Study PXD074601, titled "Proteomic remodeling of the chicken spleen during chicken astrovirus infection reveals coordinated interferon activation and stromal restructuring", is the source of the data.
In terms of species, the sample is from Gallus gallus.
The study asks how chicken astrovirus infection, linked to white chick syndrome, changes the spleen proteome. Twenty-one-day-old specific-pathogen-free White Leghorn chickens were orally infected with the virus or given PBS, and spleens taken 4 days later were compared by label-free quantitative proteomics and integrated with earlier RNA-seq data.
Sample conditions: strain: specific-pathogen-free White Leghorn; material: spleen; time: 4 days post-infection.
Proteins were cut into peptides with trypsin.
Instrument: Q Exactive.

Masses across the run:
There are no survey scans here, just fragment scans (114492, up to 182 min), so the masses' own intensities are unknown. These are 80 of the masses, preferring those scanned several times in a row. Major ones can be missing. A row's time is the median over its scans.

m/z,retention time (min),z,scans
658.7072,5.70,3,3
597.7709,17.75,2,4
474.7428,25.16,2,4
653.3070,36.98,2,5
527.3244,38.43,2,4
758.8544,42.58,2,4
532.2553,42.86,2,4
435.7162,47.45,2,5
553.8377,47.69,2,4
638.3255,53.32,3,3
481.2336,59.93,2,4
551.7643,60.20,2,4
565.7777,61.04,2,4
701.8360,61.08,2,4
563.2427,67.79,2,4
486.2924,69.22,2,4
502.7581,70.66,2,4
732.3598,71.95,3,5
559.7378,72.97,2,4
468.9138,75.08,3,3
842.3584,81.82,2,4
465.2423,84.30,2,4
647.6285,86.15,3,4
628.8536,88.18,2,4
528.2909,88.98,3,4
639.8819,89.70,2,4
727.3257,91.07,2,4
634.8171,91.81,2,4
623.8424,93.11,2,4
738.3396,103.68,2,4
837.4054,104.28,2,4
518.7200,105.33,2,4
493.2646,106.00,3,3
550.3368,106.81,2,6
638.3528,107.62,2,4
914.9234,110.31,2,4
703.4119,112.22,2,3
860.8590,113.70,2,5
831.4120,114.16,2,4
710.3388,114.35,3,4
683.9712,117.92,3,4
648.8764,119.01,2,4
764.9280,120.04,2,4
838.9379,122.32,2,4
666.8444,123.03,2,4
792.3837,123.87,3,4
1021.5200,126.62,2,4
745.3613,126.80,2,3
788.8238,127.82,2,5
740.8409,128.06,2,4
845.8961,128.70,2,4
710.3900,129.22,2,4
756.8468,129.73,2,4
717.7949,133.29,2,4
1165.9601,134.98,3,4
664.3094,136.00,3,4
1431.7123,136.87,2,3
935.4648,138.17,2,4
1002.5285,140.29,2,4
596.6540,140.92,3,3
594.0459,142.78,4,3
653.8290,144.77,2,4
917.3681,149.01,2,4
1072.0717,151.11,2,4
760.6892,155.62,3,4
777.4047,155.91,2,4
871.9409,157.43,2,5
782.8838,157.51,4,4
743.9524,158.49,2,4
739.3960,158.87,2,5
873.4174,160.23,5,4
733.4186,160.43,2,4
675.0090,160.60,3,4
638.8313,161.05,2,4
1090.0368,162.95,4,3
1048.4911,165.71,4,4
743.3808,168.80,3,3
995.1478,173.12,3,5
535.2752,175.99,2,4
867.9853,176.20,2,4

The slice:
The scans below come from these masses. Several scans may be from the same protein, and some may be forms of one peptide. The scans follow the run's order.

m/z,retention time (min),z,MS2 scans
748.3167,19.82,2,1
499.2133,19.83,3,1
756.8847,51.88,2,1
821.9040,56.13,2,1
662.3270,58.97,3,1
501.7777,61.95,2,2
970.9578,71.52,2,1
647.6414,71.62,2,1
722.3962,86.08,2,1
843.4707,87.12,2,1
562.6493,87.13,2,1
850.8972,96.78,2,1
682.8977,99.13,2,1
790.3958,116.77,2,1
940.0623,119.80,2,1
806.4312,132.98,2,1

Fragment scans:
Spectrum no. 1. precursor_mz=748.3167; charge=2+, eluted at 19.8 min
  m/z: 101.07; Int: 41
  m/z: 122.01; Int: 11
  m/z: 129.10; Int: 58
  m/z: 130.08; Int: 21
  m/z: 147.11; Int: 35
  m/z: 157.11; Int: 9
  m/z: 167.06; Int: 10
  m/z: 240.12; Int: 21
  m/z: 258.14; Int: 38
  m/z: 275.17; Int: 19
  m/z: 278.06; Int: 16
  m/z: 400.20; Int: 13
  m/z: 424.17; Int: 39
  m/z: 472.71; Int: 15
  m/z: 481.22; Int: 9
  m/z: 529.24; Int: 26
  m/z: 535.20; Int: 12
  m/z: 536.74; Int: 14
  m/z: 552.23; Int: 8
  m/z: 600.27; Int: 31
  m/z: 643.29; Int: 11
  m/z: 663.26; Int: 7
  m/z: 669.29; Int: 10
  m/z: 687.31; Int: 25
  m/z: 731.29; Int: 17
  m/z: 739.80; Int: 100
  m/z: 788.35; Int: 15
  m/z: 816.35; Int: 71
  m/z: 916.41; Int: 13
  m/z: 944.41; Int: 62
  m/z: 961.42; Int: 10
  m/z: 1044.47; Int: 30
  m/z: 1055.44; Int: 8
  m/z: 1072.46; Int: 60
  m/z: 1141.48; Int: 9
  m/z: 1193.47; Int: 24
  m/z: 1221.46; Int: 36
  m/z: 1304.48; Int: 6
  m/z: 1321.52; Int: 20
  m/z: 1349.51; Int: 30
Best candidate: RNEEASEQQC[+45.9877]QK
Certainty: 0.99
Source protein: Guanylate binding protein 1 (GBP1, A0A8V0YJ63)
Identified fragments:
147.11 y1
258.14 y2-NH3
275.17 y2
278.06 int. QC[+45.9877]
400.20 b3
424.17 y3
472.71 b8++
529.24 b4
535.20 y4-NH3
536.74 b9++
552.23 y4
600.27 b5
663.26 y5-NH3
669.29 b6-H2O
687.31 b6
739.80 parent-NH3++
788.35 a7
816.35 b7
916.41 a8
944.41 b8
1044.47 a9
1055.44 b9-NH3
1072.46 b9
1193.47 a10
1221.46 b10
1321.52 y11-H2O
1349.51 b11

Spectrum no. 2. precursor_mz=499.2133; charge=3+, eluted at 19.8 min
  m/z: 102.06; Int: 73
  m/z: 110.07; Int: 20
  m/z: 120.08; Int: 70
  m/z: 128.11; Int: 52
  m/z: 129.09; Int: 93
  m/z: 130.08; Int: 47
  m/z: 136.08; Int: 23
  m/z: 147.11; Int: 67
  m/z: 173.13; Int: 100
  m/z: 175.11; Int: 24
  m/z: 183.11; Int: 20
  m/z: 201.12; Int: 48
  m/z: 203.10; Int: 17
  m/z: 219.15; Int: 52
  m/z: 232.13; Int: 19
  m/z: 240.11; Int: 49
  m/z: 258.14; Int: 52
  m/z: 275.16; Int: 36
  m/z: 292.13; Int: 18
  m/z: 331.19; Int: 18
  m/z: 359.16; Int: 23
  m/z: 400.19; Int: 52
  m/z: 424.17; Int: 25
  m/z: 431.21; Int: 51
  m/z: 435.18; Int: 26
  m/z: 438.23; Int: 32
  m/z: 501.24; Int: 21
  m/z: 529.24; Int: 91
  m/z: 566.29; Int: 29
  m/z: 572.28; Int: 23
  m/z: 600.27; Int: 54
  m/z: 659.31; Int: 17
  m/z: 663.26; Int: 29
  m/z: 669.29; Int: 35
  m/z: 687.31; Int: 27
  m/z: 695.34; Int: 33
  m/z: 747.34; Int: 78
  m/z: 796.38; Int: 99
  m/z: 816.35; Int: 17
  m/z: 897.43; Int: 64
Same neutral mass as scan 1, in a different charge state and at about the same time. The peaks in common include scan 1's b3, b4, b5, b6, b7 and y3.
Best candidate: RNEEASEQQC[+45.9877]QK
Certainty: 0.99
Source protein: Guanylate binding protein 1 (GBP1, A0A8V0YJ63)
Identified fragments:
102.06 Imm-E
292.13 b5-NH3++
400.19 b3
424.17 y3
501.24 a4
529.24 b4
572.28 a5
600.27 b5
659.31 a6
663.26 y5-NH3
669.29 b6-H2O
687.31 b6
816.35 b7

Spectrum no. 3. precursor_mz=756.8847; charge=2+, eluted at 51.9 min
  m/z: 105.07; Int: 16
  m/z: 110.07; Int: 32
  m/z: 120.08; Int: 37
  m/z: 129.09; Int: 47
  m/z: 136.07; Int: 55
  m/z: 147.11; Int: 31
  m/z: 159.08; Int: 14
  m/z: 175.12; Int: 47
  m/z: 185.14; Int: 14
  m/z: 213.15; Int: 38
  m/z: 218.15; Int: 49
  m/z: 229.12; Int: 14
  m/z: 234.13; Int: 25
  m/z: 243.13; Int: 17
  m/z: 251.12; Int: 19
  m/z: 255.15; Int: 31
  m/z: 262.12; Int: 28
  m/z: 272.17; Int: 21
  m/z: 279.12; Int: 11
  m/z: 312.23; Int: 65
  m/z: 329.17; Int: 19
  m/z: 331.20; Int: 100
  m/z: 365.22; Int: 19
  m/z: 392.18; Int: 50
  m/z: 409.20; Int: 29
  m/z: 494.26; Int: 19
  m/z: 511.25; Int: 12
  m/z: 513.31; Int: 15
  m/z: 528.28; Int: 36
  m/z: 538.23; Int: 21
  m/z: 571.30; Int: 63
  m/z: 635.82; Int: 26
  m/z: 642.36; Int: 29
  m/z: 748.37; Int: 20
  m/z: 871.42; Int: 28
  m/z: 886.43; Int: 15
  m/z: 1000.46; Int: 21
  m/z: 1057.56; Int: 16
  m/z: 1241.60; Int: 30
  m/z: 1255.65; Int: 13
Best candidate: LEEVREDELQPR
Certainty: 0.99
Source protein: Guanylate binding protein 1 (GBP1, A0A8V0YJ63)
Identified fragments:
175.12 y1
243.13 b2
255.15 y2-NH3
272.17 y2
513.31 y4
571.30 y9++
635.82 y10++
642.36 y5
748.37 parent-NH3++
871.42 b7
886.43 y7
1000.46 b8
1241.60 b10

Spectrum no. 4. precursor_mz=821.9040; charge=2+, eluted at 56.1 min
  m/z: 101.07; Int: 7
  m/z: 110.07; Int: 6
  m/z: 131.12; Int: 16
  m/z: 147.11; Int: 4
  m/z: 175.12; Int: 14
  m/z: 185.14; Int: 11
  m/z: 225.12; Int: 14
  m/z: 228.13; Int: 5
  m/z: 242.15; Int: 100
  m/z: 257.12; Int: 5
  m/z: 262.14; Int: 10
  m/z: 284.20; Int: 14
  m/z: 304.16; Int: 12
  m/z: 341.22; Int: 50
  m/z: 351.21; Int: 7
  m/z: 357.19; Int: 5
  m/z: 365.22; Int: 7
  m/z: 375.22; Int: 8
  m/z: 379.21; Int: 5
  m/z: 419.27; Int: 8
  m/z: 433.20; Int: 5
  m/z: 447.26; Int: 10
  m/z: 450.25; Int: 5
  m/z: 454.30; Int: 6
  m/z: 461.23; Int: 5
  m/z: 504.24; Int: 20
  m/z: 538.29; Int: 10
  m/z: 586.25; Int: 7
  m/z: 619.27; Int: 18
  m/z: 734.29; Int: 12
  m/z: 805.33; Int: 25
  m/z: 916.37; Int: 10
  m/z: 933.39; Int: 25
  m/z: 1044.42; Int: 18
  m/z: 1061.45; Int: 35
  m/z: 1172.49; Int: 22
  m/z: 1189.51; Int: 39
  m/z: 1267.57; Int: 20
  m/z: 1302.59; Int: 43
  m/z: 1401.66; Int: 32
Best candidate: IQVLQQQADDAEER
Certainty: 0.99
Source protein: Uncharacterized protein (RCJMB04_5n23, Q5ZLJ7)
Identified fragments:
101.07 Imm-Q
175.12 y1
225.12 b2-NH3
228.13 int. QV
242.15 b2
257.12 int. QQ
304.16 y2
341.22 b3
433.20 y3
454.30 b4
504.24 y4
586.25 y10-H2O++
619.27 y5
734.29 y6
805.33 y7
916.37 y8-NH3
933.39 y8
1044.42 y9-NH3
1061.45 y9
1172.49 y10-NH3
1189.51 y10
1302.59 y11
1401.66 y12

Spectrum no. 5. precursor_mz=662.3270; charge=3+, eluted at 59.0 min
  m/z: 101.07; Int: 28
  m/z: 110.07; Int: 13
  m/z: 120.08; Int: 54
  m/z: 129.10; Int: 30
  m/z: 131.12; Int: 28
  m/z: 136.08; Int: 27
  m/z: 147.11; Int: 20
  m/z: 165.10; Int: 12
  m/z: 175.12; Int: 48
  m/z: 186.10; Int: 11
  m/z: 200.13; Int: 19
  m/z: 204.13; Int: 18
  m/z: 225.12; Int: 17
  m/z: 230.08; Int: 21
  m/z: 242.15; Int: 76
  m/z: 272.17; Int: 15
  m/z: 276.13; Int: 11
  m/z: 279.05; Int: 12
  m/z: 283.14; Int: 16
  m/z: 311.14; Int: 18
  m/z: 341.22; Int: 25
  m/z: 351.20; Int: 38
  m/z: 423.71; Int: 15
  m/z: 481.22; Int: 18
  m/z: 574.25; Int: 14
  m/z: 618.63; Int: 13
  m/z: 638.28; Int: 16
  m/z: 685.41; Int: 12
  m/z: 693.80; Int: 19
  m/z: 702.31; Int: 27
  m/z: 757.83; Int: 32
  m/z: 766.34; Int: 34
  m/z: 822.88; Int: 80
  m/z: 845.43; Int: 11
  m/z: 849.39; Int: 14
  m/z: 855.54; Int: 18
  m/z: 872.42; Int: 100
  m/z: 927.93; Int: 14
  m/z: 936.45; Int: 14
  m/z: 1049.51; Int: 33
Against scan 4, the neutral mass is about 342.17 Da heavier. Shared peaks include scan 4's b2, b3 and y1.
Best candidate: IQVLQQQADDAEERADR
Certainty: 0.99
Source protein: Uncharacterized protein (RCJMB04_5n23, Q5ZLJ7)
Identified fragments:
175.12 y1
225.12 b2-NH3
242.15 b2
341.22 b3
423.71 y7++
481.22 y8++
574.25 y10++
638.28 y11++
693.80 y12-NH3++
702.31 y12++
757.83 y13-NH3++
766.34 y13++
822.88 y14++
872.42 y15++
927.93 y16-NH3++
936.45 y16++

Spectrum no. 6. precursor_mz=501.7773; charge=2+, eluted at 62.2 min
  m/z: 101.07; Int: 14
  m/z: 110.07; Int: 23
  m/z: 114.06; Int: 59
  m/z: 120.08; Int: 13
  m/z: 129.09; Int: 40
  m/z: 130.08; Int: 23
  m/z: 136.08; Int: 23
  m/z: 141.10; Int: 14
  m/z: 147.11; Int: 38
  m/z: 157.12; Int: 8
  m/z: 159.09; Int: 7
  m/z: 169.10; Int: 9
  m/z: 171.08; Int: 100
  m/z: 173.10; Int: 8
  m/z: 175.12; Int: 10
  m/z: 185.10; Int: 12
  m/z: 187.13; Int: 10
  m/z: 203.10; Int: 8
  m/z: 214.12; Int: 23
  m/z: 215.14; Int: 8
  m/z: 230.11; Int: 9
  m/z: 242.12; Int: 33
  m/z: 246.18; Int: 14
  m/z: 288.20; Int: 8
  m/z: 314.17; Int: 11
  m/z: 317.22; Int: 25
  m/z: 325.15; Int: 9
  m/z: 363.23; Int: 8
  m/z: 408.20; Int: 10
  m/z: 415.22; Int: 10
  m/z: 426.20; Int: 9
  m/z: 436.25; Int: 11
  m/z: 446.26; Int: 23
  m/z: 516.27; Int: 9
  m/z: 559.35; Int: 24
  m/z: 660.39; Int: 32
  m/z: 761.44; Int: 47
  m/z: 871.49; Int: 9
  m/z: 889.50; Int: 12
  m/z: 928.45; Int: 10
Best candidate: [+42.0106]-AGATTIEAVK
Certainty: 0.99
Source protein: Uncharacterized protein (RCJMB04_5n23, Q5ZLJ7)
Identified fragments:
114.06 b1
147.11 y1
171.08 b2
203.10 int. TT
214.12 a3
215.14 int. TI
230.11 int. GAT
246.18 y2
314.17 int. IEA
317.22 y3
325.15 b4-H2O
415.22 int. TIEA
426.20 b5-H2O
436.25 y9-H2O++
446.26 y4
559.35 y5
660.39 y6
761.44 y7
871.49 y9-H2O
889.50 y9

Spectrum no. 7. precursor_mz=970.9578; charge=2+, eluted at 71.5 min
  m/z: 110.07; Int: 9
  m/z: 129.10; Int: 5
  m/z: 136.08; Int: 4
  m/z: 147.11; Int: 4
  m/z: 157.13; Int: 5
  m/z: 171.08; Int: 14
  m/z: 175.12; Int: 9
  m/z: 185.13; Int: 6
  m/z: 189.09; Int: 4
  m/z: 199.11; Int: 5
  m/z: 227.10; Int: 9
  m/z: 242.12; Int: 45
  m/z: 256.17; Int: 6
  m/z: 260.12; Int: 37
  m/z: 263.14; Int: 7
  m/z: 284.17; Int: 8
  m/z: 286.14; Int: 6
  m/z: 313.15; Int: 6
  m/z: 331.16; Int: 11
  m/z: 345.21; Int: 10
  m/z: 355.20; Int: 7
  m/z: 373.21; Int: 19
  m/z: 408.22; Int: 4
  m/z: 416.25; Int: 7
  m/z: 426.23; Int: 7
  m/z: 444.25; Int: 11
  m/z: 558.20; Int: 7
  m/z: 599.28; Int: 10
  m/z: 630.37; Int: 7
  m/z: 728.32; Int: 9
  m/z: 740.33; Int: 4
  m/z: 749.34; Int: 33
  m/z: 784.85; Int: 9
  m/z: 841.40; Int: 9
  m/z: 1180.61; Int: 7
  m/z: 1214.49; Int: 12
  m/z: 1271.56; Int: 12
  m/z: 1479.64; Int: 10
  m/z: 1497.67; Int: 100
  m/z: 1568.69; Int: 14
Best candidate: STALAPESEDVLEAEDHK
Certainty: 0.99
Source protein: Guanylate binding protein 1 (GBP1, A0A8V0YJ63)
Identified fragments:
110.07 Imm-H
129.10 y1-H2O
147.11 y1
157.13 int. AL-CO
171.08 b2-H2O
185.13 int. AL
189.09 b2
199.11 int. PE-CO
227.10 int. PE
242.12 b3-H2O
256.17 int. ALA
260.12 b3
284.17 y2
345.21 a4
355.20 b4-H2O
373.21 b4
416.25 a5
426.23 b5-H2O
444.25 b5
558.20 int. PESED
599.28 y5
728.32 y6
740.33 y13-H2O++
749.34 y13++
784.85 y14++
841.40 y7
1271.56 y11
1479.64 y13-H2O
1497.67 y13
1568.69 y14

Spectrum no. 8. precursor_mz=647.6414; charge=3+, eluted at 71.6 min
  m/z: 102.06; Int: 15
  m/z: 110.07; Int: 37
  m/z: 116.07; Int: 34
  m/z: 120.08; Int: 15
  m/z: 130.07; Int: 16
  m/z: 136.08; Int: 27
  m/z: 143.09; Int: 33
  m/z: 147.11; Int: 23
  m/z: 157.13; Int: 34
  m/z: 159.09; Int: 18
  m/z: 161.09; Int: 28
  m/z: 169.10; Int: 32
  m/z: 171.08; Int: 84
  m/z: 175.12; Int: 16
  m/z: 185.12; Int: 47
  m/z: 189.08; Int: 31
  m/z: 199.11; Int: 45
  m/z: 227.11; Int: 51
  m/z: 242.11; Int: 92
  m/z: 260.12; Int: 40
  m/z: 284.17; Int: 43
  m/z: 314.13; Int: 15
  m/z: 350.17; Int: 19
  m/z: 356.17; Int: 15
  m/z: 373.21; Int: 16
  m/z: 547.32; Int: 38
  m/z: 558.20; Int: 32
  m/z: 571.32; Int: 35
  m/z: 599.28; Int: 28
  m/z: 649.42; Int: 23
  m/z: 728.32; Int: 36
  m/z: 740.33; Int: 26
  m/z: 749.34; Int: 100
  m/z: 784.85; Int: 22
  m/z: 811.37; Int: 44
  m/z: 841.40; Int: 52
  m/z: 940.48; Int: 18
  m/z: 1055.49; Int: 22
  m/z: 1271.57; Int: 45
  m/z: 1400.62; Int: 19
The same neutral mass as scan 7, in a different charge state and at about the same time. The peaks in common include that scan's y1, y2, y5, y6, y7, y11, y13++ and y14++.
Best candidate: STALAPESEDVLEAEDHK
Certainty: 0.99
Source protein: Guanylate binding protein 1 (GBP1, A0A8V0YJ63)
Identified fragments:
102.06 Imm-E
110.07 Imm-H
147.11 y1
161.09 a2
171.08 b2-H2O
189.08 b2
242.11 b3-H2O
260.12 b3
284.17 y2
314.13 int. PES
373.21 b4
558.20 int. PESED
599.28 y5
728.32 y6
740.33 y13-H2O++
749.34 y13++
784.85 y14++
841.40 y7
940.48 y8
1055.49 y9
1271.57 y11
1400.62 y12

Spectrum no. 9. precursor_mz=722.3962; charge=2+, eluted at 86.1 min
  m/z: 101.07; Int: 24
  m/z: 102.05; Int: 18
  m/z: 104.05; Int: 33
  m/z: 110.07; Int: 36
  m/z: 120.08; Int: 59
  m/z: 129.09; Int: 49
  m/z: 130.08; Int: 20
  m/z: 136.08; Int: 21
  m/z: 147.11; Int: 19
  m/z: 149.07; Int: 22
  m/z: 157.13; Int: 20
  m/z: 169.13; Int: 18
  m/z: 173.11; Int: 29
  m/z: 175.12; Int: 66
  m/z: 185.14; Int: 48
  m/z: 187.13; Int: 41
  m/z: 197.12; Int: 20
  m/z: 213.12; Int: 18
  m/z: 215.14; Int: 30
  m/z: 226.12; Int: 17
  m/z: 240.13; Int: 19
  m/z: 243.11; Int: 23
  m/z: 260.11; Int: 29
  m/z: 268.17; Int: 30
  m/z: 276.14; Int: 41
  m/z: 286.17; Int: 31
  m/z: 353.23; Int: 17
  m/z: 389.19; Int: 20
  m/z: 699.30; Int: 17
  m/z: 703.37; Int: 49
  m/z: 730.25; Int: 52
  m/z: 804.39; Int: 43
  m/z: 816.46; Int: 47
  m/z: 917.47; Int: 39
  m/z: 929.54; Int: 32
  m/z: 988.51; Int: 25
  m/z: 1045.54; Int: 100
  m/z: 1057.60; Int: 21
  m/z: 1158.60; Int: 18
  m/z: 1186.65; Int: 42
Best candidate: LATLGALNTEVADR
Certainty: 0.90
Source protein: Ectonucleoside triphosphate diphosphohydrolase 5 (ENTPD5, E1C1L6)
Identified fragments:
102.05 Imm-E
175.12 y1
268.17 b3-H2O
286.17 b3
804.39 y7
917.47 y8
988.51 y9
1045.54 y10
1158.60 y11

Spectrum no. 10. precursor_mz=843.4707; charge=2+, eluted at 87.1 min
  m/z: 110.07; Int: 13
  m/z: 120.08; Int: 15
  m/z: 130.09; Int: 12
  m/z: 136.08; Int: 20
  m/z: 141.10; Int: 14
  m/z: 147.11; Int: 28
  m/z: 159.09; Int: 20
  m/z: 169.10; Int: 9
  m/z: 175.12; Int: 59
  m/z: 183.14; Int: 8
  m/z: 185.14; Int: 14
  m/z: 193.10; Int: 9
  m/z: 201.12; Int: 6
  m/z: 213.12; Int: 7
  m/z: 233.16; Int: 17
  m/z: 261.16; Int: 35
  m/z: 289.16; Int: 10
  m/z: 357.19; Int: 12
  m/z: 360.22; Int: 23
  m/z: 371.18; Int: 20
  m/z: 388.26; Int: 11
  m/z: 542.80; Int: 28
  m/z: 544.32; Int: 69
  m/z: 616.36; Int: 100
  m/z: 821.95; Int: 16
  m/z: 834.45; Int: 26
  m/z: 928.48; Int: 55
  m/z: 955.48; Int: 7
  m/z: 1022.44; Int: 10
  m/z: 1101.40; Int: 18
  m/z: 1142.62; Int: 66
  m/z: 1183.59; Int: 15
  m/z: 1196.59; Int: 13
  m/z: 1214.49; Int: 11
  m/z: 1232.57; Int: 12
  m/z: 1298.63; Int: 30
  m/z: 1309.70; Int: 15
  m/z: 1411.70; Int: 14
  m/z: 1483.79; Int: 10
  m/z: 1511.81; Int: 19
Best candidate: LFVLERPTADANLAR
Certainty: 0.90
Source protein: Guanylate binding protein 1 (GBP1, A0A8V0YJ63)
Identified fragments:
120.08 Imm-F
175.12 y1
261.16 b2
360.22 b3
542.80 y10++
544.32 y5
928.48 y9
1142.62 b10
1309.70 b12-H2O
1511.81 b14
Probably mixed in: VEVERDNLLDDLQK [z=2] - y3 388.26, b8 955.48, b11 1298.63, b12 1411.70

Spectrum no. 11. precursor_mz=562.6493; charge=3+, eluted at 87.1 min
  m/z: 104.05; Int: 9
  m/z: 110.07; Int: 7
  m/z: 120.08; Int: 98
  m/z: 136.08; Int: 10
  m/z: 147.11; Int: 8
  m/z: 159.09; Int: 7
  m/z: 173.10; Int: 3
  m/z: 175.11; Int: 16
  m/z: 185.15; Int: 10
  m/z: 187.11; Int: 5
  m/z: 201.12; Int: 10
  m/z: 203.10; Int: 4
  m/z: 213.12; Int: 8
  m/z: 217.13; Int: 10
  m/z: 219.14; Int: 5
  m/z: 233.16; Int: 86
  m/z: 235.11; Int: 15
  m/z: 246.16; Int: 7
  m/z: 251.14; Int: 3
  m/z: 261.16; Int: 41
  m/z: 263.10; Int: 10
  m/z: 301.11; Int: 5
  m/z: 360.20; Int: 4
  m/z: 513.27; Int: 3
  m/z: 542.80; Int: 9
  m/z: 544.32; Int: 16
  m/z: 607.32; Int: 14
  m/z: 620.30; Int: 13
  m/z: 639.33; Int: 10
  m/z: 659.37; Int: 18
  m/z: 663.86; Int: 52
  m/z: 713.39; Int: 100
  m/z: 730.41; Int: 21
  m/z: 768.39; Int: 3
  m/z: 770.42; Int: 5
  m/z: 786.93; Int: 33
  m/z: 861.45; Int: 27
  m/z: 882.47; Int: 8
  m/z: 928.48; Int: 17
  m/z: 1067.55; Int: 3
The same neutral mass as scan 10, in a different charge state and at about the same time. Shared peaks include scan 10's b2, y5, y9 and y10++.
Best candidate: LFVLERPTADANLAR
Certainty: 0.99
Source protein: Guanylate binding protein 1 (GBP1, A0A8V0YJ63)
Identified fragments:
120.08 Imm-F
233.16 a2
246.16 y2
261.16 b2
301.11 int. DAN
542.80 y10++
544.32 y5
607.32 y11++
663.86 y12++
713.39 y13++
786.93 y14++
928.48 y9
1067.55 y10-NH3

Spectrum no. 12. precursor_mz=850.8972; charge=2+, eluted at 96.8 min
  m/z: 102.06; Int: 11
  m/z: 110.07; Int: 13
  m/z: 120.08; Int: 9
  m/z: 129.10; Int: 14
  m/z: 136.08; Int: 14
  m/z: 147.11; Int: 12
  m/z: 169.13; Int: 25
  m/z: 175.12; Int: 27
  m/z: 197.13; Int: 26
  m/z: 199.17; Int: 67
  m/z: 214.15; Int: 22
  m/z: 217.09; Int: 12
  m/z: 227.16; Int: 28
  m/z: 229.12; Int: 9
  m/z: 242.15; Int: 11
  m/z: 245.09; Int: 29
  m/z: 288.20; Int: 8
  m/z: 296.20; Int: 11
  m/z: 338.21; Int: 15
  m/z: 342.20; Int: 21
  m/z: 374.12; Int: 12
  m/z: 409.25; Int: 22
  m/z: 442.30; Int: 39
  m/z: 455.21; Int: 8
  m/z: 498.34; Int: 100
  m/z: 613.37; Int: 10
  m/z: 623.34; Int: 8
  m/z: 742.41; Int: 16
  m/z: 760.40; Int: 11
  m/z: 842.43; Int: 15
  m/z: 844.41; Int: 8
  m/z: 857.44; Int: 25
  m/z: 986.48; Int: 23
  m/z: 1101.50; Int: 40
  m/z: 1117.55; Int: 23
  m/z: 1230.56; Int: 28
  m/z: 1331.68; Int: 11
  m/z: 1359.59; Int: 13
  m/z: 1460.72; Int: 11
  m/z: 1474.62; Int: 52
Best candidate: LLDEEDEDEDPLLR
Certainty: 0.99
Source protein: Guanylate binding protein 1 (GBP1, A0A8V0YJ63)
Identified fragments:
102.06 Imm-E
175.12 y1
229.12 int. LD
288.20 y2
342.20 b3
374.12 int. DEE
455.21 int. EDPL
498.34 y4
613.37 y5
742.41 y6
857.44 y7
986.48 y8
1101.50 y9
1230.56 y10
1359.59 y11
1474.62 y12
Probably mixed in: QLETIDELHLEYAK [z=2] - y1 147.11, b2 242.15, y5 623.34, y6 760.40, y9 1117.55, y11 1331.68

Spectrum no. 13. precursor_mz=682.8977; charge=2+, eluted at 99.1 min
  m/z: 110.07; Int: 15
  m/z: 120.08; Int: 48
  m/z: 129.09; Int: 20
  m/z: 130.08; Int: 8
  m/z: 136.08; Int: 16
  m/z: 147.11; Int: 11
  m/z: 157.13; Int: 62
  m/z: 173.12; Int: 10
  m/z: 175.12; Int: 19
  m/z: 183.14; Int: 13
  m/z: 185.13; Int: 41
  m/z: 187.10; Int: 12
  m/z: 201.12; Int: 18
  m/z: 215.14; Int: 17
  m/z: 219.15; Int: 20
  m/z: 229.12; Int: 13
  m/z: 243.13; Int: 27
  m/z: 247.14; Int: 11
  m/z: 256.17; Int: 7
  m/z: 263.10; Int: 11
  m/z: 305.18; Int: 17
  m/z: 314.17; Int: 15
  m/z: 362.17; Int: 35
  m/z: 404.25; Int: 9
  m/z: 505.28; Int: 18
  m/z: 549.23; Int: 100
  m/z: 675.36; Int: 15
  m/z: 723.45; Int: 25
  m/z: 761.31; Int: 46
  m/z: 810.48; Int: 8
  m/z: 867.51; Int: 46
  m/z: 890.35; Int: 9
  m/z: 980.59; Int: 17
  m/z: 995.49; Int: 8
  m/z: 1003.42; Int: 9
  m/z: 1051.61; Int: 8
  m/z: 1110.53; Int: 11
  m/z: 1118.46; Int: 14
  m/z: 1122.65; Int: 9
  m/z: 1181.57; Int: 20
Best candidate: LEAALGSPLGPIAR
Certainty: 0.99
Source protein: Guanylate binding protein 1 (GBP1, A0A8V0YJ63)
Identified fragments:
175.12 y1
215.14 a2
243.13 b2
314.17 b3
723.45 y7
810.48 y8
867.51 y9
980.59 y10
Probably mixed in: ALADDDFLTVTGK [z=2] - y1 147.11, b2 185.13, b3 256.17, y3 305.18, y4 404.25, y10 1110.53, y11 1181.57

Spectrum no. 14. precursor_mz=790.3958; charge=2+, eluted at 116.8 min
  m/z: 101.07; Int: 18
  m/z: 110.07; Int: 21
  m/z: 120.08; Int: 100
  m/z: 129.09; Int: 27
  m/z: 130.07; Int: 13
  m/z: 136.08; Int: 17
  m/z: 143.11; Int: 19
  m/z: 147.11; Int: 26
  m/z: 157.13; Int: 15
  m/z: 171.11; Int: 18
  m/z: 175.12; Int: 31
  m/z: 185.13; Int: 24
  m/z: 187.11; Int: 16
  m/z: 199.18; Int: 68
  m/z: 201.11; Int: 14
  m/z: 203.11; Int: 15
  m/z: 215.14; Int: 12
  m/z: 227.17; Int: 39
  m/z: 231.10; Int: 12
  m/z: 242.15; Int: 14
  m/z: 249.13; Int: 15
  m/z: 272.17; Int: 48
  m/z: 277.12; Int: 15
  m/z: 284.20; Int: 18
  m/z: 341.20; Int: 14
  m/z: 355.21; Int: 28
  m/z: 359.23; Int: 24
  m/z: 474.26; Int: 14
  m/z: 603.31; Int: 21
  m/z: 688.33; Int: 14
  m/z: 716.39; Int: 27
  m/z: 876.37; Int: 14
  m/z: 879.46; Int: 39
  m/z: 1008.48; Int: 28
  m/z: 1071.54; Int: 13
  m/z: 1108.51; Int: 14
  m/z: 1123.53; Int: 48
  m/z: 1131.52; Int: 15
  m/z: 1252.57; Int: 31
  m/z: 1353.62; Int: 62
Best candidate: LLTEDEYLEDALR
Certainty: 0.99
Source protein: Guanylate binding protein 1 (GBP1, A0A8V0YJ63)
Identified fragments:
136.08 Imm-Y
474.26 y4
603.31 y5
716.39 y6
879.46 y7
1123.53 y9
1252.57 y10
1353.62 y11

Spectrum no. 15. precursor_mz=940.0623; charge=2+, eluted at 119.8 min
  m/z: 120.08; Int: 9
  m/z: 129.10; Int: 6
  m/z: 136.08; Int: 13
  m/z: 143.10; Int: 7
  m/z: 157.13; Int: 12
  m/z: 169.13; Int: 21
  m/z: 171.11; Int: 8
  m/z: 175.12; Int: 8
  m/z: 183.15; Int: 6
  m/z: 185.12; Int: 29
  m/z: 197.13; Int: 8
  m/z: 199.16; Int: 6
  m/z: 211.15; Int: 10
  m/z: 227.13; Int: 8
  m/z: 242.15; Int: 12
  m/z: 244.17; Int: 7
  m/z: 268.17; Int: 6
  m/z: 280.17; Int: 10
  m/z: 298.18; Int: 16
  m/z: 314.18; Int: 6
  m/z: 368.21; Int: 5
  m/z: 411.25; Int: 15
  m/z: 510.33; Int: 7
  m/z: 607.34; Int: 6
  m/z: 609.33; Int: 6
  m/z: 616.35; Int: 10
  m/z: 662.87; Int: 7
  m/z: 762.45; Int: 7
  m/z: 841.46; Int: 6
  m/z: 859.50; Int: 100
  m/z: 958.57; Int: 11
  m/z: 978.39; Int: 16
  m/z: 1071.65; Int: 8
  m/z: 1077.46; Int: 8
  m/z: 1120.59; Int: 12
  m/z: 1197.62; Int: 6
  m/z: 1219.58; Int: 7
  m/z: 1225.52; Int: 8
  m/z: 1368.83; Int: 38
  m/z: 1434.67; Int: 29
Best candidate: ALEPVPSIIVPPGPAPVPK via the M+1 peak
Certainty: 0.90
Source protein: TBC1 domain family member 10A (TBC1D10A, A0A8V0X6L6)
Identified fragments:
129.10 y1-H2O
157.13 a2
244.17 y2
268.17 int. APV
280.17 int. PSI-H2O
298.18 int. PSI
510.33 int. PSIIV
607.34 b6
762.45 y8
859.50 y9
958.57 y10
1071.65 y11
1368.83 y14

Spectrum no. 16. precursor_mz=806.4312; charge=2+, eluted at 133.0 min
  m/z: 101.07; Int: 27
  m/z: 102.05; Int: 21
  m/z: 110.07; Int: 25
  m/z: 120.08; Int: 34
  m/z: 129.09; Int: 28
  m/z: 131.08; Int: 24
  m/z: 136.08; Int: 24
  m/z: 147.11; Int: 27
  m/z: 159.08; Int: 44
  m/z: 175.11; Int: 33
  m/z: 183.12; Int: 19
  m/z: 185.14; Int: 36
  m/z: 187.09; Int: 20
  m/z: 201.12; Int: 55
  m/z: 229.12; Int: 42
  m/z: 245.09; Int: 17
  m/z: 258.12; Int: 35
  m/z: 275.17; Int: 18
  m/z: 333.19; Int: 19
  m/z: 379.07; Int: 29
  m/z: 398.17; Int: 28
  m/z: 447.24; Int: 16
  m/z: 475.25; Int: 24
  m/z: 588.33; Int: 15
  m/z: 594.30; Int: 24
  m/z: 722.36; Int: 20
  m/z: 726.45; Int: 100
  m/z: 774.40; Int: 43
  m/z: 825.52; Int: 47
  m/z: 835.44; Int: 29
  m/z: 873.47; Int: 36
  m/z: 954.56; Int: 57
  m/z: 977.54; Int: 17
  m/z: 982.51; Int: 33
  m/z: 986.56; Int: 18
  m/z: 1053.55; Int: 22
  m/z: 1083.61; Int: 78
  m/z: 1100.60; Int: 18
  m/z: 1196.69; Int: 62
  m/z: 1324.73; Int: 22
Best candidate: SAEGALEEVPLEVLR
Certainty: 0.90
Source protein: TBC1 domain family member 10A (TBC1D10A, A0A8V0X6L6)
Identified fragments:
102.05 Imm-E
131.08 a2
398.17 b5-H2O
726.45 y6
825.52 y7
954.56 y8
1083.61 y9
1196.69 y10
Probably mixed in: LDENSAFLQFNWK [z=2] - y1 147.11, b2 229.12, y3 447.24, y4 594.30, y5 722.36, y7 982.51, y8 1053.55

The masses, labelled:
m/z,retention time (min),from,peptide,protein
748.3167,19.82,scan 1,RNEEASEQQC[+45.9877]QK,GBP1
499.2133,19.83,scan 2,RNEEASEQQC[+45.9877]QK,GBP1
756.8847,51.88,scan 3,LEEVREDELQPR,GBP1
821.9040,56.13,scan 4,IQVLQQQADDAEER,Uncharacterized protein (Q5ZLJ7)
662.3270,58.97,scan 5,IQVLQQQADDAEERADR,Uncharacterized protein (Q5ZLJ7)
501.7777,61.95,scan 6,[+42.0106]-AGATTIEAVK,Uncharacterized protein (Q5ZLJ7)
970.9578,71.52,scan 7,STALAPESEDVLEAEDHK,GBP1
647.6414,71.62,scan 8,STALAPESEDVLEAEDHK,GBP1
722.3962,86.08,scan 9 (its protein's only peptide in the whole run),LATLGALNTEVADR,ENTPD5 (rests on one peptide)
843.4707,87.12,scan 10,LFVLERPTADANLAR,GBP1
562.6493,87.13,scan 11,LFVLERPTADANLAR,GBP1
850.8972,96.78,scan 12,LLDEEDEDEDPLLR,GBP1
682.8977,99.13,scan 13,LEAALGSPLGPIAR,GBP1
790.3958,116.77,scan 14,LLTEDEYLEDALR,GBP1
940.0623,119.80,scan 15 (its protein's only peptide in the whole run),ALEPVPSIIVPPGPAPVPK via the M+1 peak,TBC1D10A (rests on one peptide)
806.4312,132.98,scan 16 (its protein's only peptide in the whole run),SAEGALEEVPLEVLR,TBC1D10A (rests on one peptide)

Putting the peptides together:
- Scans 1, 2, 3, 7, 8, 10, 11, 12, 13 and 14: 7 peptides of Guanylate binding protein 1 (GBP1, A0A8V0YJ63). These scans cover residues 209-222, 234-265, 599-611, 639-665 and 802-813 of its 1020 residues.
- Scans 4, 5 and 6: 3 peptides of Uncharacterized protein (RCJMB04_5n23, Q5ZLJ7). These scans cover residues 2-11 and 14-30 of its 248 residues.
- Scans 15 and 16: 2 peptides of TBC1 domain family member 10A (TBC1D10A, A0A8V0X6L6). These scans cover residues 63-77 and 400-418 of its 477 residues.